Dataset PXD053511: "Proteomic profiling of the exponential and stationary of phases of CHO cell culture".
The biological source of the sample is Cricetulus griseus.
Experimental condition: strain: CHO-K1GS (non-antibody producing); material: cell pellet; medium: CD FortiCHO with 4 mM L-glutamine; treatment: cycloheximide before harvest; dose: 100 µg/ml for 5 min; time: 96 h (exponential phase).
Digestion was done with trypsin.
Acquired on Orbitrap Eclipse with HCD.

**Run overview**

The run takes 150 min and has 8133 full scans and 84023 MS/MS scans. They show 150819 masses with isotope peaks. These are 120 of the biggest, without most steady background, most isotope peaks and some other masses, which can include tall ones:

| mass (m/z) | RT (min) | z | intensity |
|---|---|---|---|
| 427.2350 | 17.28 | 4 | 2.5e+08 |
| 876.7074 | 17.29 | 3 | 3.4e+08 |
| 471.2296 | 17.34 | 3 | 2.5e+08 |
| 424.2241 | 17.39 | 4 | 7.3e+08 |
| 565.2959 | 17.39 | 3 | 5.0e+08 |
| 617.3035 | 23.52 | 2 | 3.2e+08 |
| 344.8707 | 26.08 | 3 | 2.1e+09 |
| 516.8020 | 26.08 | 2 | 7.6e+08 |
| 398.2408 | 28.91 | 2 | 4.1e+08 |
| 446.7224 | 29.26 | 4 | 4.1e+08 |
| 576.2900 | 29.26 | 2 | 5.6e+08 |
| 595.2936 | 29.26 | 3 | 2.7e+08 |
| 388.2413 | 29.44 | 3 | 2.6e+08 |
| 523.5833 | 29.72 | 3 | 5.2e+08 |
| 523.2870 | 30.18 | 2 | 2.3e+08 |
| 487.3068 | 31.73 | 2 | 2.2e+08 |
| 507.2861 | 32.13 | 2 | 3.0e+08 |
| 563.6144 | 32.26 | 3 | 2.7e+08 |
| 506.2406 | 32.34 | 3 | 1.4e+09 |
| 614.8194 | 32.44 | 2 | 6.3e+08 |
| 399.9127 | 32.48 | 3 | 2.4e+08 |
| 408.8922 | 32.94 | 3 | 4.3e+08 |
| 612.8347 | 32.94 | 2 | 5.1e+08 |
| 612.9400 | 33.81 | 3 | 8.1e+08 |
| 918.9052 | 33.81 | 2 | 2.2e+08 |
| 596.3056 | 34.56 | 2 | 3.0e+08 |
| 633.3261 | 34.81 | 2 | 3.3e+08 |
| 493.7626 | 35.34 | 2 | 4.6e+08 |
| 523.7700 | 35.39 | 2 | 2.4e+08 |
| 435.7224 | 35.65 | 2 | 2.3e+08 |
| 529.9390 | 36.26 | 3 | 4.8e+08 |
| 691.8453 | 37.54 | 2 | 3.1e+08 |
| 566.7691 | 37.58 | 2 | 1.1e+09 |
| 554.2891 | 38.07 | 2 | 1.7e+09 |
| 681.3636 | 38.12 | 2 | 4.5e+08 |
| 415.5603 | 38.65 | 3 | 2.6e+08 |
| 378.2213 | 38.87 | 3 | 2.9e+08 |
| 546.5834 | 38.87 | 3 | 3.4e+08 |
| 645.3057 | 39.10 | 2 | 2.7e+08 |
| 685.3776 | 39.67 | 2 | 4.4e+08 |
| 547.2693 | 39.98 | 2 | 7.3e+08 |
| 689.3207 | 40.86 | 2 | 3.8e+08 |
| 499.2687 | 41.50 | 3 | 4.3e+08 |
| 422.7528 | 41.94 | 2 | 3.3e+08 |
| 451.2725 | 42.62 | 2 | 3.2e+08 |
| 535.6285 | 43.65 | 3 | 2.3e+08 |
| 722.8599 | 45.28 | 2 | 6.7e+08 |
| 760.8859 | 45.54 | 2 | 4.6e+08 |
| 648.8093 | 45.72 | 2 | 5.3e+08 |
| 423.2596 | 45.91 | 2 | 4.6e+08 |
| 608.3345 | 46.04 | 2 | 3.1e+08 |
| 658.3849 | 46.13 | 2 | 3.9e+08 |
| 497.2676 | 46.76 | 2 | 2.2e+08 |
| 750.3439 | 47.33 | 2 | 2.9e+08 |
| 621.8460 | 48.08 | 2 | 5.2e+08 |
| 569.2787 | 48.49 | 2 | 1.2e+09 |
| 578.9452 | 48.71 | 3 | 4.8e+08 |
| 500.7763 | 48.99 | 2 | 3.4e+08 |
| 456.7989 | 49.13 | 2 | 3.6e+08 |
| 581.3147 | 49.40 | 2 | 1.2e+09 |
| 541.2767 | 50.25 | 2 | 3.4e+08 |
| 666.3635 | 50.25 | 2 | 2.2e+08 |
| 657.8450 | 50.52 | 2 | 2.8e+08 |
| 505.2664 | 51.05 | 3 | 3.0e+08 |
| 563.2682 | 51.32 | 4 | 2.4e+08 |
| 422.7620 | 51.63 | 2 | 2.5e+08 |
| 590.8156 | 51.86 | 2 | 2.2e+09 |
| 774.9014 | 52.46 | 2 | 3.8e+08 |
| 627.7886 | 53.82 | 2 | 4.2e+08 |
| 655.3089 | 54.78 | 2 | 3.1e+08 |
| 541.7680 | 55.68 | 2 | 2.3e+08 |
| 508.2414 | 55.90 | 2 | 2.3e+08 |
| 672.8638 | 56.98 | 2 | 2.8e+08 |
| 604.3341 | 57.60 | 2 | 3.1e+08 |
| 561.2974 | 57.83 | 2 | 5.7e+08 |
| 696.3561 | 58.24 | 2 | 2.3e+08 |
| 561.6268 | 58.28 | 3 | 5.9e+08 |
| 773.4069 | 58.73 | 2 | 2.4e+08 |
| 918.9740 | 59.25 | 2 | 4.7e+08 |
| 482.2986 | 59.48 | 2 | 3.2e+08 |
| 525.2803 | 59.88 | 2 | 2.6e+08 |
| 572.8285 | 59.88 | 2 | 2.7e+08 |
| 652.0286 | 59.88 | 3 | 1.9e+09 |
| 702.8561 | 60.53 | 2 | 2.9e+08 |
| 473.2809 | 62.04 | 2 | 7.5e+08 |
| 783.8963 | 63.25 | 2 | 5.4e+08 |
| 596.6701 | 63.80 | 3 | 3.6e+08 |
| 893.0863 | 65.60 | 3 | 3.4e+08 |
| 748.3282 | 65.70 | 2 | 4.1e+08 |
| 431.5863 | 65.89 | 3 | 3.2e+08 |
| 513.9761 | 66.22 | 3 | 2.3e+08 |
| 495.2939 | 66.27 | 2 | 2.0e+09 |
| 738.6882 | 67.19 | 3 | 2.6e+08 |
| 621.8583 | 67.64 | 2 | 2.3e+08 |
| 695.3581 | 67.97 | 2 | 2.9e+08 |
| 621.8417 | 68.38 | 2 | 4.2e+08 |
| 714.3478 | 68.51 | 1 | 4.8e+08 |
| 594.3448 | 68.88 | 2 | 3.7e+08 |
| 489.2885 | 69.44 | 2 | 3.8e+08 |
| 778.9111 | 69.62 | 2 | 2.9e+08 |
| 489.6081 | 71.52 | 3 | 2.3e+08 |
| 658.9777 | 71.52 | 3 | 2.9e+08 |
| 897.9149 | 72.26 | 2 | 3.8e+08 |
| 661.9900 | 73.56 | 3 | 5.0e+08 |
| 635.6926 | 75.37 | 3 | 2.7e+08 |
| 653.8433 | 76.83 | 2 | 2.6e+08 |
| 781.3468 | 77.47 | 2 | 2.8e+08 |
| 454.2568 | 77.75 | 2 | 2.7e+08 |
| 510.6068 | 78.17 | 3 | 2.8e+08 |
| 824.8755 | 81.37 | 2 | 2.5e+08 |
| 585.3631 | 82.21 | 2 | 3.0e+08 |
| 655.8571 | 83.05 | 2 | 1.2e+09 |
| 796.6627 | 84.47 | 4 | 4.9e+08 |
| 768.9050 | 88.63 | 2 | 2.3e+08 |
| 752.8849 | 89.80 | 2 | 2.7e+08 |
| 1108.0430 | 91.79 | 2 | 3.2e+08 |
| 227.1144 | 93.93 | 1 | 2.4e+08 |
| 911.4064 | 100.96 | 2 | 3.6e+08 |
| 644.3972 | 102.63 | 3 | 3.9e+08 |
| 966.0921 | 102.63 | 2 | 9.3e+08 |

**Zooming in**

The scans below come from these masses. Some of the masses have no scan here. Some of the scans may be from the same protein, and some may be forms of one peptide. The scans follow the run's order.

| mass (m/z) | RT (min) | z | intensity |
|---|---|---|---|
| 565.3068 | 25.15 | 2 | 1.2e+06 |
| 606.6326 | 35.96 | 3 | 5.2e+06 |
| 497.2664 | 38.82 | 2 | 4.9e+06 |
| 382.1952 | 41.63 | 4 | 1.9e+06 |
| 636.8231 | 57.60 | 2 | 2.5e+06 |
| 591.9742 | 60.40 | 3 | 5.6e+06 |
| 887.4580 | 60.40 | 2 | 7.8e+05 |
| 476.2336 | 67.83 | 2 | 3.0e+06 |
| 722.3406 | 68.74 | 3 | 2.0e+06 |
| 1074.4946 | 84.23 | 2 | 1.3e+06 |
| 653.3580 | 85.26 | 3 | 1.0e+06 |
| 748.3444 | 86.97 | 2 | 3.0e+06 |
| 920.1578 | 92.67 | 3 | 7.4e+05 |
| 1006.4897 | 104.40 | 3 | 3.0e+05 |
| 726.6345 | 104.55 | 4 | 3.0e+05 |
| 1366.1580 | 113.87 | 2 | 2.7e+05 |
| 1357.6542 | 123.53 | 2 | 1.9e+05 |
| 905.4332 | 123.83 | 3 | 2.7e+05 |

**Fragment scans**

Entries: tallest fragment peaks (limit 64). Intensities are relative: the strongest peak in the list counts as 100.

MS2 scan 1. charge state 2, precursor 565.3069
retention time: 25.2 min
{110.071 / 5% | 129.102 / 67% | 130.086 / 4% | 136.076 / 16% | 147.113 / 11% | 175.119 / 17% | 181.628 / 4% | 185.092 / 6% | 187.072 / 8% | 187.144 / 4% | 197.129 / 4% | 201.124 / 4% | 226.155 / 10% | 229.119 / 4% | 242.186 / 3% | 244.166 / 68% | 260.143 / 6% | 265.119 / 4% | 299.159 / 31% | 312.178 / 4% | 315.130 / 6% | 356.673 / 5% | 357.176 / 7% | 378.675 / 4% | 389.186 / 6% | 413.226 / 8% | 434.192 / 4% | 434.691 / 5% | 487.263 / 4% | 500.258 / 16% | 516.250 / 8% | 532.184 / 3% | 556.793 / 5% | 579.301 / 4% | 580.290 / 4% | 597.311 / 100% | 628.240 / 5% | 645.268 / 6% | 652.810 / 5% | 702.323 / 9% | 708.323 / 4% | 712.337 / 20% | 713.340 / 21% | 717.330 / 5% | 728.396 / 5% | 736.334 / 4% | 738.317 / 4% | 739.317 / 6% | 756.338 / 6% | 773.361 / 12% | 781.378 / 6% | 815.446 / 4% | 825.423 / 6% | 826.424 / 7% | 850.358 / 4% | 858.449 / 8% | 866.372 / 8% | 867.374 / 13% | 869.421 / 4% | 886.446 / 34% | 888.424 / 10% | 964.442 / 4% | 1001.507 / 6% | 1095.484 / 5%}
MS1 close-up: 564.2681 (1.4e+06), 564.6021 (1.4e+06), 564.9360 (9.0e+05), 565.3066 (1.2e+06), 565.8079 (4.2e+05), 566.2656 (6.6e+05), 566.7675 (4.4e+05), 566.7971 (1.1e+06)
Sequence: KLC[+57.0215]ANDAIPK
Conf.: 99%
Also possible: nothing close
From: Translation machinery-associated protein 16 (Tma16, A0A061IN09)
Fragment assignments: 129.102 = y1-H2O, 130.086 = y1-NH3, 147.113 = y1, 226.155 = y2-H2O, 242.186 = b2, 244.166 = y2, 378.675 = b7-NH3 2+, 556.793 = prec-NH3 2+, 702.323 = b6, 728.396 = y7, 756.338 = b7-NH3, 773.361 = b7, 858.449 = a8, 869.421 = b8-NH3, 886.446 = b8, 888.424 = y8, 1001.507 = y9
Apparently also in the isolation window: MKEYGEQIDPSTHR, 3+, precursor 564.27. Ions: 175.119 = y1, 260.143 = b2, 312.178 = y2, 389.186 = b3, 413.226 = y3, 500.258 = y4, 597.311 = y5, 712.337 = y6, 738.317 = b6, 825.423 = y7, 866.372 = b7

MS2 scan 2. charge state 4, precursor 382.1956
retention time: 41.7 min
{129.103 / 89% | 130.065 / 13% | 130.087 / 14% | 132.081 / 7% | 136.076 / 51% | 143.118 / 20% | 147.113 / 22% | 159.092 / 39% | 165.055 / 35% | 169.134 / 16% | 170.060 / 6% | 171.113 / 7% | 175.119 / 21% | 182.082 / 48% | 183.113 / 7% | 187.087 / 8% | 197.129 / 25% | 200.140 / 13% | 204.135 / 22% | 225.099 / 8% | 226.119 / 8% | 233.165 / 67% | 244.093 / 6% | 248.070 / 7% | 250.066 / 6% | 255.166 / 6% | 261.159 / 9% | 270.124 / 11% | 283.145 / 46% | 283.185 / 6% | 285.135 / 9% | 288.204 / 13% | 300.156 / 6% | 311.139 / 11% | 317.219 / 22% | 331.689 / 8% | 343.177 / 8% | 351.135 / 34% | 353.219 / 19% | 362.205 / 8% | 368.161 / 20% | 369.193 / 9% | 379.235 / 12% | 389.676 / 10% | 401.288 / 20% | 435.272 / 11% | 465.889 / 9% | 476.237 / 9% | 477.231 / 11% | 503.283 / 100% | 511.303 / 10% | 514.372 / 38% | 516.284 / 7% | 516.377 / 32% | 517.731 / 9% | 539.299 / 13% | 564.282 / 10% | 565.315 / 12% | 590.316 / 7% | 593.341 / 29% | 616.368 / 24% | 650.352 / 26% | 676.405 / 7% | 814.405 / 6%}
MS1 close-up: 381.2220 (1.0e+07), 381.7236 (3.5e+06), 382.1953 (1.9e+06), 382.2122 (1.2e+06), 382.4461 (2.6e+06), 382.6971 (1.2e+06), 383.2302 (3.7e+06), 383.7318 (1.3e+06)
Sequence: LQWFHSHLDTNK
Conf.: 90%
Also possible: nothing close
From: Translation machinery-associated protein 16 (Tma16, A0A061IN09)
Fragment assignments: 129.103 = y1-H2O, 130.087 = y1-NH3, 147.113 = y1, 159.092 = immonium W, 261.159 = y2, 362.205 = y3, 476.237 = y8 2+, 477.231 = y4, 590.316 = y5, 814.405 = y7

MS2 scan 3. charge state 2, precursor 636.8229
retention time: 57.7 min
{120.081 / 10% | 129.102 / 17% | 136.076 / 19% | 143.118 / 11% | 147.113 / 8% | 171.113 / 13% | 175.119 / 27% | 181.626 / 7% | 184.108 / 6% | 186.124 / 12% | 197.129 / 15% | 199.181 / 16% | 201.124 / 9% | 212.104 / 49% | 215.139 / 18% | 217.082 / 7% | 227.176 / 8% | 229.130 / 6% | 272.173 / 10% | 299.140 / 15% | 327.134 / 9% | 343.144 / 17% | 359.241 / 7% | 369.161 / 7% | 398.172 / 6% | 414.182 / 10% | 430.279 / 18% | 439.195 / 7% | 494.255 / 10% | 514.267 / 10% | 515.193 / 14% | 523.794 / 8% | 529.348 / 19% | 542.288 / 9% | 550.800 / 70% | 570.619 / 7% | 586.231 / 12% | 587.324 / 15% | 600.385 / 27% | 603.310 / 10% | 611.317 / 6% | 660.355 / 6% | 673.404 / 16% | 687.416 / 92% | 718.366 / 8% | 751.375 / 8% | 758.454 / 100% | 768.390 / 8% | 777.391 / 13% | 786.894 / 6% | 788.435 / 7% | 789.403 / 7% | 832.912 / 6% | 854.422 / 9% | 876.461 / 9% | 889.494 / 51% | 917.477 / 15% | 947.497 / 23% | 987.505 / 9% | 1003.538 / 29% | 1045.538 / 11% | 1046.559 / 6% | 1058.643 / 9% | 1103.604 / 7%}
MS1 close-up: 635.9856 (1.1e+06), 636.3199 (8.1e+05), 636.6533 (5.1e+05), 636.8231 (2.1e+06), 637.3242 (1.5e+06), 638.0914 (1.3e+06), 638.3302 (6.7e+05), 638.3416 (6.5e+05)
Sequence: GDPNMASAVAAIR
Conf.: 99%
Also possible: nothing close
From: Translation initiation factor eIF2B subunit alpha (Eif2b1, A0A8C2MXF7)
Fragment assignments: 143.118 = internal AV-CO, 171.113 = internal AV, 175.119 = y1, 184.108 = internal PN-CO, 212.104 = internal PN, 343.144 = internal PNM, 359.241 = y3, 414.182 = internal PNMA, 430.279 = y4, 515.193 = b5, 529.348 = y5, 542.288 = y11-NH3 2+, 550.800 = y11 2+, 586.231 = b6, 600.385 = y6, 687.416 = y7, 758.454 = y8, 889.494 = y9, 1003.538 = y10

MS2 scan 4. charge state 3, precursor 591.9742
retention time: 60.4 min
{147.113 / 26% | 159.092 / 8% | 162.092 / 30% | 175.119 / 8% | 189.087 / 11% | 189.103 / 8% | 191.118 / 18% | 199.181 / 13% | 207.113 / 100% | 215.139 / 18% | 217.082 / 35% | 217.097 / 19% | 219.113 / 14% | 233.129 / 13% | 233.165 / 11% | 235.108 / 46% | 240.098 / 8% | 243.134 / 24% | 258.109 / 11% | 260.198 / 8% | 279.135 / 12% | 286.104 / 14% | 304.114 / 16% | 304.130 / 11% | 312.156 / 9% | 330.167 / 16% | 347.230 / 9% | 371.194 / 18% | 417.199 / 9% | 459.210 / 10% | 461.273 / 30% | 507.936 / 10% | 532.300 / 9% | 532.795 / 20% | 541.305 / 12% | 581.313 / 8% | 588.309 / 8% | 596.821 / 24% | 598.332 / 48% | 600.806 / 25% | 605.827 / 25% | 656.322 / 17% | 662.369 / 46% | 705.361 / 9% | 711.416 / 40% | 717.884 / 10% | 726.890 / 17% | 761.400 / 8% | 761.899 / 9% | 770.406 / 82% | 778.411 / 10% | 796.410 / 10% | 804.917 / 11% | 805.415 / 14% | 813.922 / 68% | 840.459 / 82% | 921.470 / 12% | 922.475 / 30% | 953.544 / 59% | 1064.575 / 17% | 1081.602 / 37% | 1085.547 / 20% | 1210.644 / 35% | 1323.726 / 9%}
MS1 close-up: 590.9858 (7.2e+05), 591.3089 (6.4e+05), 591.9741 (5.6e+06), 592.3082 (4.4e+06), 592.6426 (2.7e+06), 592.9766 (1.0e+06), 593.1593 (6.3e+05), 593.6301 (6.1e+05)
Sequence: FSSELEQIELHNSIK
Conf.: 99%
Also possible: nothing close
From: Translation machinery-associated protein 16 (Tma16, A0A061IN09)
Fragment assignments: 147.113 = y1, 189.087 = internal SE-CO, 207.113 = a2, 215.139 = internal EL-CO, 217.082 = internal SE, 217.097 = b2-H2O, 235.108 = b2, 240.098 = internal EQ-H2O, 243.134 = internal EL, 258.109 = internal EQ, 260.198 = y2, 286.104 = internal SSE-H2O, 304.114 = internal SSE, 304.130 = b3-H2O, 312.156 = internal SEL-H2O, 330.167 = internal SEL, 347.230 = y3, 371.194 = internal LEQ, 417.199 = internal SSEL, 459.210 = internal SELE, 461.273 = y4, 532.300 = y9-H2O 2+, 532.795 = y9-NH3 2+, 541.305 = y9 2+, 596.821 = y10-H2O 2+, 598.332 = y5, 605.827 = y10 2+, 662.369 = y11 2+, 711.416 = y6, 717.884 = y12-H2O 2+, 726.890 = y12 2+, 761.400 = y13-H2O 2+, 761.899 = y13-NH3 2+, 770.406 = y13 2+, 804.917 = y14-H2O 2+, 805.415 = y14-NH3 2+, 813.922 = y14 2+, 840.459 = y7, 953.544 = y8, 1064.575 = y9-NH3, 1081.602 = y9, 1210.644 = y10, 1323.726 = y11

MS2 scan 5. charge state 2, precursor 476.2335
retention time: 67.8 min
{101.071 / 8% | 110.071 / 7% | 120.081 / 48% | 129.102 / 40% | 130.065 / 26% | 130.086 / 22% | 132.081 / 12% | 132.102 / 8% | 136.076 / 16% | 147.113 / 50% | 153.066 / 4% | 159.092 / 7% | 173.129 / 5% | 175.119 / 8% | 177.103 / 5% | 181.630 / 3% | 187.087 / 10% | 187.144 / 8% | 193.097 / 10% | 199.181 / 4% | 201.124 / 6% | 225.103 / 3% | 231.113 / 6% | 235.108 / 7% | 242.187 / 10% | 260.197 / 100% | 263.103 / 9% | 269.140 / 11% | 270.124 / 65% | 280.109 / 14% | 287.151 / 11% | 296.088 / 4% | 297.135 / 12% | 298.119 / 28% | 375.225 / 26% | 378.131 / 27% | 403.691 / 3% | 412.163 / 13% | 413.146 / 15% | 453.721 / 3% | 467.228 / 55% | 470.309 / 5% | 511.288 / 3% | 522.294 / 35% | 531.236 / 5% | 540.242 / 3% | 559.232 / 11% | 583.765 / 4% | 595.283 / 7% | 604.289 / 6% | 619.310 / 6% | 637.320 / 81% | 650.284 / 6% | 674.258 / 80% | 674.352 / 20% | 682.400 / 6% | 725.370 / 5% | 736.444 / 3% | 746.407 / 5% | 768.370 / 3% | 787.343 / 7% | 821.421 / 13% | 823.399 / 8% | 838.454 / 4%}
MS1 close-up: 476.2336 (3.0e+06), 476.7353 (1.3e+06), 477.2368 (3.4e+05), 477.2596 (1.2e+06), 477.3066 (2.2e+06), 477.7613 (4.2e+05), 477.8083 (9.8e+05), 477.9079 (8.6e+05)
Sequence: QWDFDLK
Conf.: 99%
Also possible: nothing close
From: Translation machinery-associated protein 16 (Tma16, A0A061IN09)
Fragment assignments: 101.071 = a1, 120.081 = immonium F, 129.102 = y1-H2O, 130.086 = y1-NH3, 147.113 = y1, 159.092 = immonium W, 235.108 = internal DF-CO, 242.187 = y2-H2O, 260.197 = y2, 263.103 = internal DF, 287.151 = a2, 297.135 = b2-H2O, 298.119 = b2-NH3, 375.225 = y3, 378.131 = internal DFD, 403.691 = y6-NH3 2+, 412.163 = b3-H2O, 413.146 = b3-NH3, 467.228 = prec-H2O 2+, 522.294 = y4, 559.232 = b4-H2O, 619.310 = y5-H2O, 637.320 = y5, 674.258 = b5-H2O, 787.343 = b6-H2O, 823.399 = y6

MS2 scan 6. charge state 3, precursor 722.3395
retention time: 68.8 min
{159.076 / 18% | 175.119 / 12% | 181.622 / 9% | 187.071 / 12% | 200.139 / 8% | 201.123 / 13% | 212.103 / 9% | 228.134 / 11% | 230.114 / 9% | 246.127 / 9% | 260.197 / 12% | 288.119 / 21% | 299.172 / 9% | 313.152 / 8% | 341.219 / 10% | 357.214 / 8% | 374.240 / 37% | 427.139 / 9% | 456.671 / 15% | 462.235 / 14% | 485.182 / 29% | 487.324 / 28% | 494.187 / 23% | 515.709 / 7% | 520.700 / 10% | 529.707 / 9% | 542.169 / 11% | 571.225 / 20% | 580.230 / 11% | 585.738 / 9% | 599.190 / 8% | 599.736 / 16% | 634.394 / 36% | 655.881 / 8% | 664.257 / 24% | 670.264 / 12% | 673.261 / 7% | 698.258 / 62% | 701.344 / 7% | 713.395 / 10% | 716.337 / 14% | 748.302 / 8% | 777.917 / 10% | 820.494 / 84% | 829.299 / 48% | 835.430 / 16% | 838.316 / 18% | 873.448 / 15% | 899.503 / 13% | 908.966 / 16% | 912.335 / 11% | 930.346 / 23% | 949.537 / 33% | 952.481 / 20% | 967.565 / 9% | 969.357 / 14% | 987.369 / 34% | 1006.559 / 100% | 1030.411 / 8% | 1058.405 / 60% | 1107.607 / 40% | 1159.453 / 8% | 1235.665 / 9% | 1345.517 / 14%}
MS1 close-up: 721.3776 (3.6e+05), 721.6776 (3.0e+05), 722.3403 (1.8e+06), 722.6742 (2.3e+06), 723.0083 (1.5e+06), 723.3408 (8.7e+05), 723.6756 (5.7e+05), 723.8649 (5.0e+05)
Sequence: C[+57.0215]EHDGVMTGATGEVSFINIK
Conf.: 99%
Also possible: nothing close
From: Eukaryotic translation initiation factor 3 subunit D (Eif3d, A0A061IEG5)
Fragment assignments: 159.076 = internal TG, 187.071 = internal GE, 200.139 = internal IN-CO, 212.103 = internal TGA-H2O, 228.134 = internal IN, 230.114 = internal TGA, 260.197 = y2, 288.119 = internal TGE, 341.219 = internal INI, 357.214 = y3-NH3, 374.240 = y3, 427.139 = b3, 456.671 = b8-H2O 2+, 462.235 = internal SFIN, 485.182 = b9-H2O 2+, 487.324 = y4, 494.187 = b9 2+, 520.700 = b10-H2O 2+, 529.707 = b10 2+, 542.169 = b4, 571.225 = b11-H2O 2+, 580.230 = b11 2+, 599.190 = b5, 599.736 = b12-H2O 2+, 634.394 = y5, 664.257 = b13-H2O 2+, 670.264 = a6, 673.261 = b13 2+, 698.258 = b6, 716.337 = prec-H2O 3+, 820.494 = y7, 829.299 = b7, 912.335 = b8-H2O, 930.346 = b8, 949.537 = y8, 969.357 = b9-H2O, 987.369 = b9, 1006.559 = y9, 1030.411 = a10, 1058.405 = b10, 1107.607 = y10, 1159.453 = b11, 1235.665 = y12, 1345.517 = b13

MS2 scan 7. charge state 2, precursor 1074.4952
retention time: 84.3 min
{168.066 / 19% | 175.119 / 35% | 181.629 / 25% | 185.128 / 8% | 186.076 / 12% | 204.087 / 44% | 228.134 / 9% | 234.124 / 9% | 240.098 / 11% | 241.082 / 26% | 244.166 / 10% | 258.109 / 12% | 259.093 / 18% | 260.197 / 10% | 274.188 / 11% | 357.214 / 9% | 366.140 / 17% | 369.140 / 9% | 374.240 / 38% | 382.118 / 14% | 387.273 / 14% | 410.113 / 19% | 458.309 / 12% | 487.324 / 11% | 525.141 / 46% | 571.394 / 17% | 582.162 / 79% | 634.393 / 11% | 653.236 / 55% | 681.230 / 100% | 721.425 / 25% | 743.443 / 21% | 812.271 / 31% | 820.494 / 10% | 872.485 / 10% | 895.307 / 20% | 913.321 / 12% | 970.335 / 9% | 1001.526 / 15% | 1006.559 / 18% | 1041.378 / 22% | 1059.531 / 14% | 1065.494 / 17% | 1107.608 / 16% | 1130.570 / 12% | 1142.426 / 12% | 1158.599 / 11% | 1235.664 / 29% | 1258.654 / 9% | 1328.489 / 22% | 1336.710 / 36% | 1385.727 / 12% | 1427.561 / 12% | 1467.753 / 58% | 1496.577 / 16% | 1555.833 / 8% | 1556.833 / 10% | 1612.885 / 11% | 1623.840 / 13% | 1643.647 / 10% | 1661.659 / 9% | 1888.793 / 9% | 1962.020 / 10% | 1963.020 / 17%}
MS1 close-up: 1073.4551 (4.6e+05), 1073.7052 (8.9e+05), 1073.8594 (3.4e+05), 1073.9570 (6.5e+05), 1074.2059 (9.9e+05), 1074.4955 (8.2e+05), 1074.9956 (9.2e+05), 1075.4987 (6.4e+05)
Relative to scan 6, this peptide measures about 17.02 Da lighter. Recurring here: scan 6's y2, y3, y4, y5, y7, y9, y10 and y12. Shifted by that mass: that scan's b3 to 410.113, b4 to 525.141, b5 to 582.162, b6 to 681.230, b7 to 812.271.
Sequence: C[+39.9949]EHDGVMTGATGEVSFINIK
Conf.: 70%
Also possible: nothing close
From: Eukaryotic translation initiation factor 3 subunit D (Eif3d, A0A061IEG5), if the peptide is right
Fragment assignments: 228.134 = internal IN, 260.197 = y2, 357.214 = y3-NH3, 374.240 = y3, 382.118 = a3, 410.113 = b3, 487.324 = y4, 525.141 = b4, 582.162 = b5, 634.393 = y5, 653.236 = a6, 681.230 = b6, 721.425 = y6, 812.271 = b7, 820.494 = y7, 895.307 = b8-H2O, 913.321 = b8, 970.335 = b9, 1006.559 = y9, 1041.378 = b10, 1065.494 = prec-H2O 2+, 1107.608 = y10, 1142.426 = b11, 1235.664 = y12, 1328.489 = b13, 1336.710 = y13, 1427.561 = b14, 1467.753 = y14, 1496.577 = b15-H2O, 1623.840 = y16, 1643.647 = b16-H2O, 1661.659 = b16, 1888.793 = b18

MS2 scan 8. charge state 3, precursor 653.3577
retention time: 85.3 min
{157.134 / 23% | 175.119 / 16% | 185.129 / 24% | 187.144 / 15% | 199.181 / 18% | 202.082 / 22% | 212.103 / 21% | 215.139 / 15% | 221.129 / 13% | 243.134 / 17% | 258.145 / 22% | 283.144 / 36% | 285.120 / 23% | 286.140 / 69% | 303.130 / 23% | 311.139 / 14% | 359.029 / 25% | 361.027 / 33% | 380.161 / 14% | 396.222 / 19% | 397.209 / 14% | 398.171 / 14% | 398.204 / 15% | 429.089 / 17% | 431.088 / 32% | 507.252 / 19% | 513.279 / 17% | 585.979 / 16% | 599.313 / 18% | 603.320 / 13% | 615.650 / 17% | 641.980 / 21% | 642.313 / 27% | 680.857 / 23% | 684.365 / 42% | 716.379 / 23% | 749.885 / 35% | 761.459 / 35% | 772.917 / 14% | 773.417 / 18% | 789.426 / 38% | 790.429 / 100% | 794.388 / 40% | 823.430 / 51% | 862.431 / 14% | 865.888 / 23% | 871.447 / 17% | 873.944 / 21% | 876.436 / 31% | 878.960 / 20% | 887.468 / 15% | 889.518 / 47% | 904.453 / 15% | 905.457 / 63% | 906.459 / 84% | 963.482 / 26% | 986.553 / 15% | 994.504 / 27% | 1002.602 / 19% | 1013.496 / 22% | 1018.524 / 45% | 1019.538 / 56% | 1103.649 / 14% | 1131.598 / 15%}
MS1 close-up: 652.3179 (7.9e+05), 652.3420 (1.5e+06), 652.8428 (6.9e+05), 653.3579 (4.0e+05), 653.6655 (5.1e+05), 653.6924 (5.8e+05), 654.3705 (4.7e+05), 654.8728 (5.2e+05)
Sequence: LAQTLATQLFQMVHTQK
Conf.: 99%
Also possible: nothing close
From: Arfaptin-1 isoform X1 (Arfip1, A0A9J7F6V8)
Fragment assignments: 157.134 = a2, 185.129 = b2, 258.145 = y2-NH3, 396.222 = b4-H2O, 397.209 = b4-NH3, 513.279 = y4, 680.857 = y11 2+, 716.379 = y12 2+, 772.917 = y13 2+, 773.417 = y13 2+ isotope, 871.447 = y7, 878.960 = y15-NH3 2+, 887.468 = y15 2+, 1018.524 = y8, 1131.598 = y9

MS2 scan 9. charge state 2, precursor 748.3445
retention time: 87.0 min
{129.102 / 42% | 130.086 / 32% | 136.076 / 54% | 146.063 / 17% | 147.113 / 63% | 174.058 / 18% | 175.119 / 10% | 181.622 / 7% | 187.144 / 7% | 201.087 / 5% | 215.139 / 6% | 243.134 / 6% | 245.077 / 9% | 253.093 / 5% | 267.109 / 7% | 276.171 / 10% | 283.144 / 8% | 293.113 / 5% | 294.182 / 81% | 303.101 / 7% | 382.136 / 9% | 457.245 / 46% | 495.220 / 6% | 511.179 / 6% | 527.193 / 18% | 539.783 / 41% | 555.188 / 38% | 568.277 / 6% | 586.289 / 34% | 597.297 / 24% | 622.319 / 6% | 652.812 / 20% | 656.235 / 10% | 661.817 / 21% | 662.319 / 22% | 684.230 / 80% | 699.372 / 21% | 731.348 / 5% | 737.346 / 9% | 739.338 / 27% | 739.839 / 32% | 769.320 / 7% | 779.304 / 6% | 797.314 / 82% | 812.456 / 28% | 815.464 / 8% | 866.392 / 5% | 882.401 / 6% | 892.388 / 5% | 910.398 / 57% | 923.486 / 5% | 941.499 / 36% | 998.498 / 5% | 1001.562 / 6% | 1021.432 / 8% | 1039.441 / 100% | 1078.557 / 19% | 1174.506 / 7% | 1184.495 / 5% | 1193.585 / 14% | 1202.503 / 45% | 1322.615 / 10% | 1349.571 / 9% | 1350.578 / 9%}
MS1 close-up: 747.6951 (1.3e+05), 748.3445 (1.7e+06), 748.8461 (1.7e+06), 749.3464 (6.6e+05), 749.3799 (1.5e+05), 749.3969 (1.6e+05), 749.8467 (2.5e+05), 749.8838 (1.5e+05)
Sequence: [+42.0106]-MEDHELIEYFK
Conf.: 99%
Also possible: nothing close
From: Translation initiation factor eIF2B subunit alpha (Eif2b1, A0A8C2MXF7)
Fragment assignments: 129.102 = y1-H2O, 130.086 = y1-NH3, 136.076 = immonium Y, 146.063 = a1, 147.113 = y1, 174.058 = b1, 215.139 = internal EL-CO, 243.134 = internal EL, 245.077 = internal ED, 253.093 = internal DH, 267.109 = internal HE, 276.171 = y2-H2O, 293.113 = internal EY, 294.182 = y2, 303.101 = b2, 382.136 = internal EDH, 457.245 = y3, 495.220 = internal DHEL, 511.179 = internal EDHE, 527.193 = a4, 539.783 = y8 2+, 555.188 = b4, 568.277 = y4-H2O, 586.289 = y4, 597.297 = y9 2+, 652.812 = y10-H2O 2+, 656.235 = a5, 661.817 = y10 2+, 662.319 = y10 2+ isotope, 684.230 = b5, 699.372 = y5, 739.338 = prec-H2O 2+, 739.839 = prec-H2O 2+ isotope, 769.320 = a6, 779.304 = b6-H2O, 797.314 = b6, 812.456 = y6, 882.401 = a7, 892.388 = b7-H2O, 910.398 = b7, 923.486 = y7-H2O, 941.499 = y7, 1021.432 = b8-H2O, 1039.441 = b8, 1078.557 = y8, 1174.506 = a9, 1184.495 = b9-H2O, 1193.585 = y9, 1202.503 = b9, 1349.571 = b10, 1350.578 = b10 isotope

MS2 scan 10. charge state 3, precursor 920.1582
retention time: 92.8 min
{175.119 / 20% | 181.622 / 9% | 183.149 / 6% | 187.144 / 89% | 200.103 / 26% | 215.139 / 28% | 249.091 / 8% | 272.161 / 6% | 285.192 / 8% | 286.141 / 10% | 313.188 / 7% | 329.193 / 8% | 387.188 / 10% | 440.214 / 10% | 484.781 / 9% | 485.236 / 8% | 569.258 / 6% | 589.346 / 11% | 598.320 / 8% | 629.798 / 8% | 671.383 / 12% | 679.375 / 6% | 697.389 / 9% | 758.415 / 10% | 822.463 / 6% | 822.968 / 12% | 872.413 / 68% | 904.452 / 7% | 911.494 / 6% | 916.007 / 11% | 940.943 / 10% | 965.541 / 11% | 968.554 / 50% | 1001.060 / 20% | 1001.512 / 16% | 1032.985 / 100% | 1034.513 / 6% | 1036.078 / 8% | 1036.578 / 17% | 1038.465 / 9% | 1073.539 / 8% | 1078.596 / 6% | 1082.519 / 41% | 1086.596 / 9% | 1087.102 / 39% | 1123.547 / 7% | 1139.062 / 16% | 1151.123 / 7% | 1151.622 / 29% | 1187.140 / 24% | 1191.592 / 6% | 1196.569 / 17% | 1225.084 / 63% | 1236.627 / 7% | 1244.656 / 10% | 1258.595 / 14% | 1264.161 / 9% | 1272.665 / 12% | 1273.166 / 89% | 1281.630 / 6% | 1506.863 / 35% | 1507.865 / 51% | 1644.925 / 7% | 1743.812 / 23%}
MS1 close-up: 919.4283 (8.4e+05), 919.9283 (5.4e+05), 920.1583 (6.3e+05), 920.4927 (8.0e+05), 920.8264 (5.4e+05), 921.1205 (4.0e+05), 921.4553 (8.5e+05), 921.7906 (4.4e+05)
Sequence: TLGDAETAAVWHPTLNLPLSPQGTIR
Conf.: 90%
Also possible: nothing close
From: Tapasin-related protein (Tapbpl, A0A9J7GEN5)
Fragment assignments: 175.119 = y1, 187.144 = a2, 215.139 = b2, 272.161 = b3, 286.141 = internal LGD, 387.188 = b4, 440.214 = b5-H2O, 484.781 = y9 2+, 569.258 = b6-H2O, 671.383 = y6, 758.415 = y7, 822.463 = y15 2+, 968.554 = y9, 1036.078 = y19 2+, 1036.578 = y19 2+ isotope, 1086.596 = y20 2+, 1151.123 = y21 2+, 1264.161 = y24-NH3 2+, 1272.665 = y24 2+, 1506.863 = y14, 1507.865 = y14 isotope
Apparently also in the isolation window: GAALGDLVPSHPPGFSPC[+57.0215]PAEDLFPGR, 3+, precursor 921.12. Ions: 200.103 = b3, 313.188 = b4, 329.193 = y3, 485.236 = b6, 589.346 = y5, 598.320 = b7, 697.389 = b8, 904.452 = y8, 1001.512 = y9, 1258.595 = y11, 1743.812 = y16

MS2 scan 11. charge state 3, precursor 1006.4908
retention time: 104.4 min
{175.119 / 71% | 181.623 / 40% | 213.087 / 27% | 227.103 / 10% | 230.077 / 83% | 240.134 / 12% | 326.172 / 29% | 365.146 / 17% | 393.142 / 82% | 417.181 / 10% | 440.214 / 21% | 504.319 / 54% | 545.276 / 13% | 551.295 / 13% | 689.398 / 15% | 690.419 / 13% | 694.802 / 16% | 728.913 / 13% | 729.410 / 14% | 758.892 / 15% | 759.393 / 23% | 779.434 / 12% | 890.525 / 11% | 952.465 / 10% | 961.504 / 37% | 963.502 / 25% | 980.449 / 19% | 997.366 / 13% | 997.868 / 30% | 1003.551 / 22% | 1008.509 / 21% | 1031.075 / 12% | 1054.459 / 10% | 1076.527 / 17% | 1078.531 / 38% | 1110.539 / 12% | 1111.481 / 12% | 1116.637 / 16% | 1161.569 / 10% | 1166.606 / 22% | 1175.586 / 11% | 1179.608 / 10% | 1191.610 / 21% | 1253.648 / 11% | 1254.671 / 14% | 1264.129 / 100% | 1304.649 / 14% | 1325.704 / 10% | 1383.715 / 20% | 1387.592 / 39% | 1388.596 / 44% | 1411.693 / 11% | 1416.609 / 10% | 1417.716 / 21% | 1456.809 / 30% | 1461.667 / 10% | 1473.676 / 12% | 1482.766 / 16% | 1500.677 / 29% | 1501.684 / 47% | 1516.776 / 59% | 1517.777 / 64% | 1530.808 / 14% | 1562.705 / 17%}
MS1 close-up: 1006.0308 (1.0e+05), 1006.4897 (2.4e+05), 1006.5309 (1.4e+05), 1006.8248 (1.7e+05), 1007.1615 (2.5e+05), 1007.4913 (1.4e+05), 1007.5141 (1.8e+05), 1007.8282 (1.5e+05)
Sequence: ERQQYEGYGFEIPDILDANNLQTFR picked at isotope +1
Conf.: 90%
Also possible: nothing close
From: Translation machinery-associated protein 16 (Tma16, A0A061IN09)
Fragment assignments: 175.119 = y1, 326.172 = internal IPD, 551.295 = y4, 758.892 = y13 2+, 759.393 = y13 2+ isotope, 963.502 = y8, 1054.459 = b8, 1078.531 = y9, 1111.481 = b9, 1191.610 = y10, 1387.592 = b11, 1388.596 = b11 isotope, 1500.677 = b12, 1501.684 = b12 isotope, 1516.776 = y13, 1517.777 = y13 isotope

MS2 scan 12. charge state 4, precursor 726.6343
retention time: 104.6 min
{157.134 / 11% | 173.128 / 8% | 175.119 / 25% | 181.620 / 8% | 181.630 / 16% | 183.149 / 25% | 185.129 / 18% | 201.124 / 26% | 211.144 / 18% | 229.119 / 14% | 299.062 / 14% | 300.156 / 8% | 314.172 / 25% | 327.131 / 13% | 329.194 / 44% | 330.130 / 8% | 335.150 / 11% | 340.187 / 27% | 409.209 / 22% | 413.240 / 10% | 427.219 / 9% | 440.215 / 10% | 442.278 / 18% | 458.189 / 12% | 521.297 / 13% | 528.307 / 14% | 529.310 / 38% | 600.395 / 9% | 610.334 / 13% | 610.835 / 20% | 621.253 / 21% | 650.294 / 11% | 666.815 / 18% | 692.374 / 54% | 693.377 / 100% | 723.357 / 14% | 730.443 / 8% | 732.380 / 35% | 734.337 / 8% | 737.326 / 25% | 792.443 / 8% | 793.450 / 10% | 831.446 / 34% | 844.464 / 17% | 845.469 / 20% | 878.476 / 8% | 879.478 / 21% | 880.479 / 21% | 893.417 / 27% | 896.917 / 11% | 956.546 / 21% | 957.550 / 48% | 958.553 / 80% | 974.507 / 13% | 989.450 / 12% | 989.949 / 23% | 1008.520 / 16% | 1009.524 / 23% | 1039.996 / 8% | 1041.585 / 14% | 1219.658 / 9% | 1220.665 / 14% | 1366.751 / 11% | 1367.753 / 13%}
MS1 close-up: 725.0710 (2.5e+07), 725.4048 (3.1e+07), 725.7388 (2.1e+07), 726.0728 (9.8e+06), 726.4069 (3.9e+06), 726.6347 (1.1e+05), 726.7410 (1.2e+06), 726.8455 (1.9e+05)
Sequence: LAEVLEAVMPHLDQTTNPLVSSVFHR
Conf.: 90%
Also possible: nothing close
From: Ubiquitin conjugation factor E4 (Ube4a, G3I5R8)
Fragment assignments: 157.134 = a2, 175.119 = y1, 185.129 = b2, 314.172 = b3, 413.240 = b4, 521.297 = y9 2+, 732.380 = y6, 831.446 = y7, 974.507 = y17 2+, 1041.585 = y9
Apparently also in the isolation window: DLEKPFLLPIESVYSIPGR, 3+, precursor 725.07. Ions: 229.119 = b2, 329.194 = y3, 442.278 = y4, 529.310 = y5, 692.374 = y6, 878.476 = y8, 956.546 = b8

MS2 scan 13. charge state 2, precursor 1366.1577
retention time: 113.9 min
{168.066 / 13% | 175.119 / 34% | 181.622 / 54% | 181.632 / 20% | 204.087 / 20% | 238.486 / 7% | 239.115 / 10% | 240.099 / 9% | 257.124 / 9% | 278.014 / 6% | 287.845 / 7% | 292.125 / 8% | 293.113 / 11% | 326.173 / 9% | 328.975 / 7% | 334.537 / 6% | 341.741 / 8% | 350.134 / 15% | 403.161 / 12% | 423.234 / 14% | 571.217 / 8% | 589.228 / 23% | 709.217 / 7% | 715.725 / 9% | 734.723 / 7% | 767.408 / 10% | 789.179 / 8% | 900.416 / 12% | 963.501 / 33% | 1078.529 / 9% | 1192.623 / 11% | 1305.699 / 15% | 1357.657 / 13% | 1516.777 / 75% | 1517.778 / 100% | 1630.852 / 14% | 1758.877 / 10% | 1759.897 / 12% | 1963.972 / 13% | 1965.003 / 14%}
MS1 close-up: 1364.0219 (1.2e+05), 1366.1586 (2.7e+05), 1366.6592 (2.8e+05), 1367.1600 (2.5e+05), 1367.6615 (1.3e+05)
Sequence: QQYEGYGFEIPDILDANNLQTFR
Conf.: 90%
Also possible: nothing close
From: Translation machinery-associated protein 16 (Tma16, A0A061IN09)
Fragment assignments: 175.119 = y1, 239.115 = b2-H2O, 240.099 = b2-NH3, 257.124 = b2, 326.173 = internal IPD, 350.134 = internal YEG, 403.161 = b3-NH3, 423.234 = y3, 589.228 = b5-NH3, 963.501 = y8, 1078.529 = y9, 1516.777 = y13, 1517.778 = y13 isotope

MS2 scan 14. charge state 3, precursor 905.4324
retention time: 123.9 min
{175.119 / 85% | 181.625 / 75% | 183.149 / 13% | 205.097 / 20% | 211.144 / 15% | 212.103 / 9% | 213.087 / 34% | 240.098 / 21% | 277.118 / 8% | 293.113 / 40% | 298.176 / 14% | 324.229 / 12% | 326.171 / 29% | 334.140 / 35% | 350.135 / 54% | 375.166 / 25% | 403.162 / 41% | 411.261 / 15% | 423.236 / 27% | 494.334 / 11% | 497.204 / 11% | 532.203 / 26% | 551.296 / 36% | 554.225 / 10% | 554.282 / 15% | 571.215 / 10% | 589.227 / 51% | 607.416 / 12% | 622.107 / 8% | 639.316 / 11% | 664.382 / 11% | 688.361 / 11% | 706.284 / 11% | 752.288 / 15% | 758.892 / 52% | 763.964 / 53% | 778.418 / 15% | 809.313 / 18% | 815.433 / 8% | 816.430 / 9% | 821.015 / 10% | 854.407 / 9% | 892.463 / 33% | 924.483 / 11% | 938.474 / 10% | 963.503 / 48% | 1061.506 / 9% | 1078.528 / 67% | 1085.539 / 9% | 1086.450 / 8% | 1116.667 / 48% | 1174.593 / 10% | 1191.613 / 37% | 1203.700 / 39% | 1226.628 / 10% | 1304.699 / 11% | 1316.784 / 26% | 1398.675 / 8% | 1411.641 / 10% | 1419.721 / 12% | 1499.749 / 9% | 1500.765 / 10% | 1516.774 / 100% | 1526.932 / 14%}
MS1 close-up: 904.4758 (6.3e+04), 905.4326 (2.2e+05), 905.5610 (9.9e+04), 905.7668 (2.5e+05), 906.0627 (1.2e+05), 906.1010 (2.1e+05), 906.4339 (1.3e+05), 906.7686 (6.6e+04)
Against scan 13, this peptide measures about 17.03 Da lighter. Recurring here: scan 13's y1, y3, y8, y9 and y13. Moved by the same mass: that scan's b2 to 240.098.
Sequence: [-17.0265]-QQYEGYGFEIPDILDANNLQTFR
Conf.: 99%
Also possible: nothing close
From: Translation machinery-associated protein 16 (Tma16, A0A061IN09)
Fragment assignments: 175.119 = y1, 183.149 = internal IP-CO, 205.097 = internal GF, 211.144 = internal IP, 212.103 = a2, 213.087 = internal PD, 240.098 = b2, 277.118 = internal FE, 293.113 = internal YE, 326.171 = internal IPD, 334.140 = internal GFE, 350.135 = internal YEG, 375.166 = a3, 403.162 = b3, 423.236 = y3, 497.204 = internal YGFE, 532.203 = b4, 551.296 = y4, 554.282 = internal PDILD, 571.215 = b5-H2O, 589.227 = b5, 664.382 = y5, 752.288 = b6, 758.892 = y13 2+, 778.418 = y6, 809.313 = b7, 815.433 = y14 2+, 892.463 = y7, 963.503 = y8, 1061.506 = y9-NH3, 1078.528 = y9, 1174.593 = y10-NH3, 1191.613 = y10, 1304.699 = y11, 1419.721 = y12, 1499.749 = y13-NH3, 1500.765 = y13-NH3 isotope, 1516.774 = y13
Apparently also in the isolation window: LGLPLLSPEFLLTGVLK, 2+, precursor 905.56. Ions: 494.334 = b5, 607.416 = b6, 1116.667 = y10, 1203.700 = y11, 1316.784 = y12

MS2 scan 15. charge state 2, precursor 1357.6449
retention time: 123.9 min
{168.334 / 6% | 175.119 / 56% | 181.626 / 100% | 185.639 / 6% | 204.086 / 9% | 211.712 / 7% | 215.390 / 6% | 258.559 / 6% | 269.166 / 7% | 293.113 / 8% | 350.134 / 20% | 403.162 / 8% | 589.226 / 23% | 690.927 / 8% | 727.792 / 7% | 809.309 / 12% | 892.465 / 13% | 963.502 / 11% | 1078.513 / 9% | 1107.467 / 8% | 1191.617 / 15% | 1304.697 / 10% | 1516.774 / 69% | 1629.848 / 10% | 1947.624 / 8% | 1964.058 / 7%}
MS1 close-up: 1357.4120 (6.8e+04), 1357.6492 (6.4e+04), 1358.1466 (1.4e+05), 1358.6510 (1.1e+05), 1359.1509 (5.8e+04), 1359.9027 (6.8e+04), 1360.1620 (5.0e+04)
Same neutral mass as scan 14, in a different charge state and at about the same time. Recurring here: that scan's b5, b7, y1, y7, y8, y10, y11 and y13.
Sequence: [-17.0265]-QQYEGYGFEIPDILDANNLQTFR
Conf.: 99%
Also possible: nothing close
From: Translation machinery-associated protein 16 (Tma16, A0A061IN09)
Fragment assignments: 175.119 = y1, 293.113 = internal YE, 350.134 = internal YEG, 403.162 = b3, 589.226 = b5, 809.309 = b7, 892.465 = y7, 963.502 = y8, 1191.617 = y10, 1304.697 = y11, 1516.774 = y13, 1629.848 = y14

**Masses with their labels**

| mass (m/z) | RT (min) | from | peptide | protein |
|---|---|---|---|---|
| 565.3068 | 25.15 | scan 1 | KLC[+57.0215]ANDAIPK | Tma16 |
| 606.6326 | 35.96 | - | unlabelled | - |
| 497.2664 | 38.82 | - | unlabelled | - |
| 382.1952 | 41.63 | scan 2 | LQWFHSHLDTNK | Tma16 |
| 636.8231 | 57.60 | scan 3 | GDPNMASAVAAIR | Eif2b1 |
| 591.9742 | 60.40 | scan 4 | FSSELEQIELHNSIK | Tma16 |
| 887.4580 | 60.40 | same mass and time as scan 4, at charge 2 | FSSELEQIELHNSIK | Tma16 |
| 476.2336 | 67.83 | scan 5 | QWDFDLK | Tma16 |
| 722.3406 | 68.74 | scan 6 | C[+57.0215]EHDGVMTGATGEVSFINIK | Eif3d |
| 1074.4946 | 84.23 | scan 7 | C[+39.9949]EHDGVMTGATGEVSFINIK (uncertain) | Eif3d, if the peptide is right |
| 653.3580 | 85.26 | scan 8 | LAQTLATQLFQMVHTQK | Arfip1 |
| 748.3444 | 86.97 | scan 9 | [+42.0106]-MEDHELIEYFK | Eif2b1 |
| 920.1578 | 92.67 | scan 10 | TLGDAETAAVWHPTLNLPLSPQGTIR | Tapbpl |
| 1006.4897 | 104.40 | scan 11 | ERQQYEGYGFEIPDILDANNLQTFR picked at isotope +1 | Tma16 |
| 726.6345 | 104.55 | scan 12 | LAEVLEAVMPHLDQTTNPLVSSVFHR | Ube4a |
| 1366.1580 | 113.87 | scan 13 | QQYEGYGFEIPDILDANNLQTFR | Tma16 |
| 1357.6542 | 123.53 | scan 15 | [-17.0265]-QQYEGYGFEIPDILDANNLQTFR | Tma16 |
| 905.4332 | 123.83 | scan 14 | [-17.0265]-QQYEGYGFEIPDILDANNLQTFR | Tma16 |

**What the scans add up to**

- Scans 1, 2, 4, 5, 11, 13, 14 and 15: 6 peptides of Translation machinery-associated protein 16 (Tma16, A0A061IN09). These scans cover residues 93-104, 123-137, 158-189 and 198-207 of its 258 residues.
- Scans 3 and 9: 2 peptides of Translation initiation factor eIF2B subunit alpha (Eif2b1, A0A8C2MXF7). These scans cover residues 1-11 and 16-28 of its 305 residues.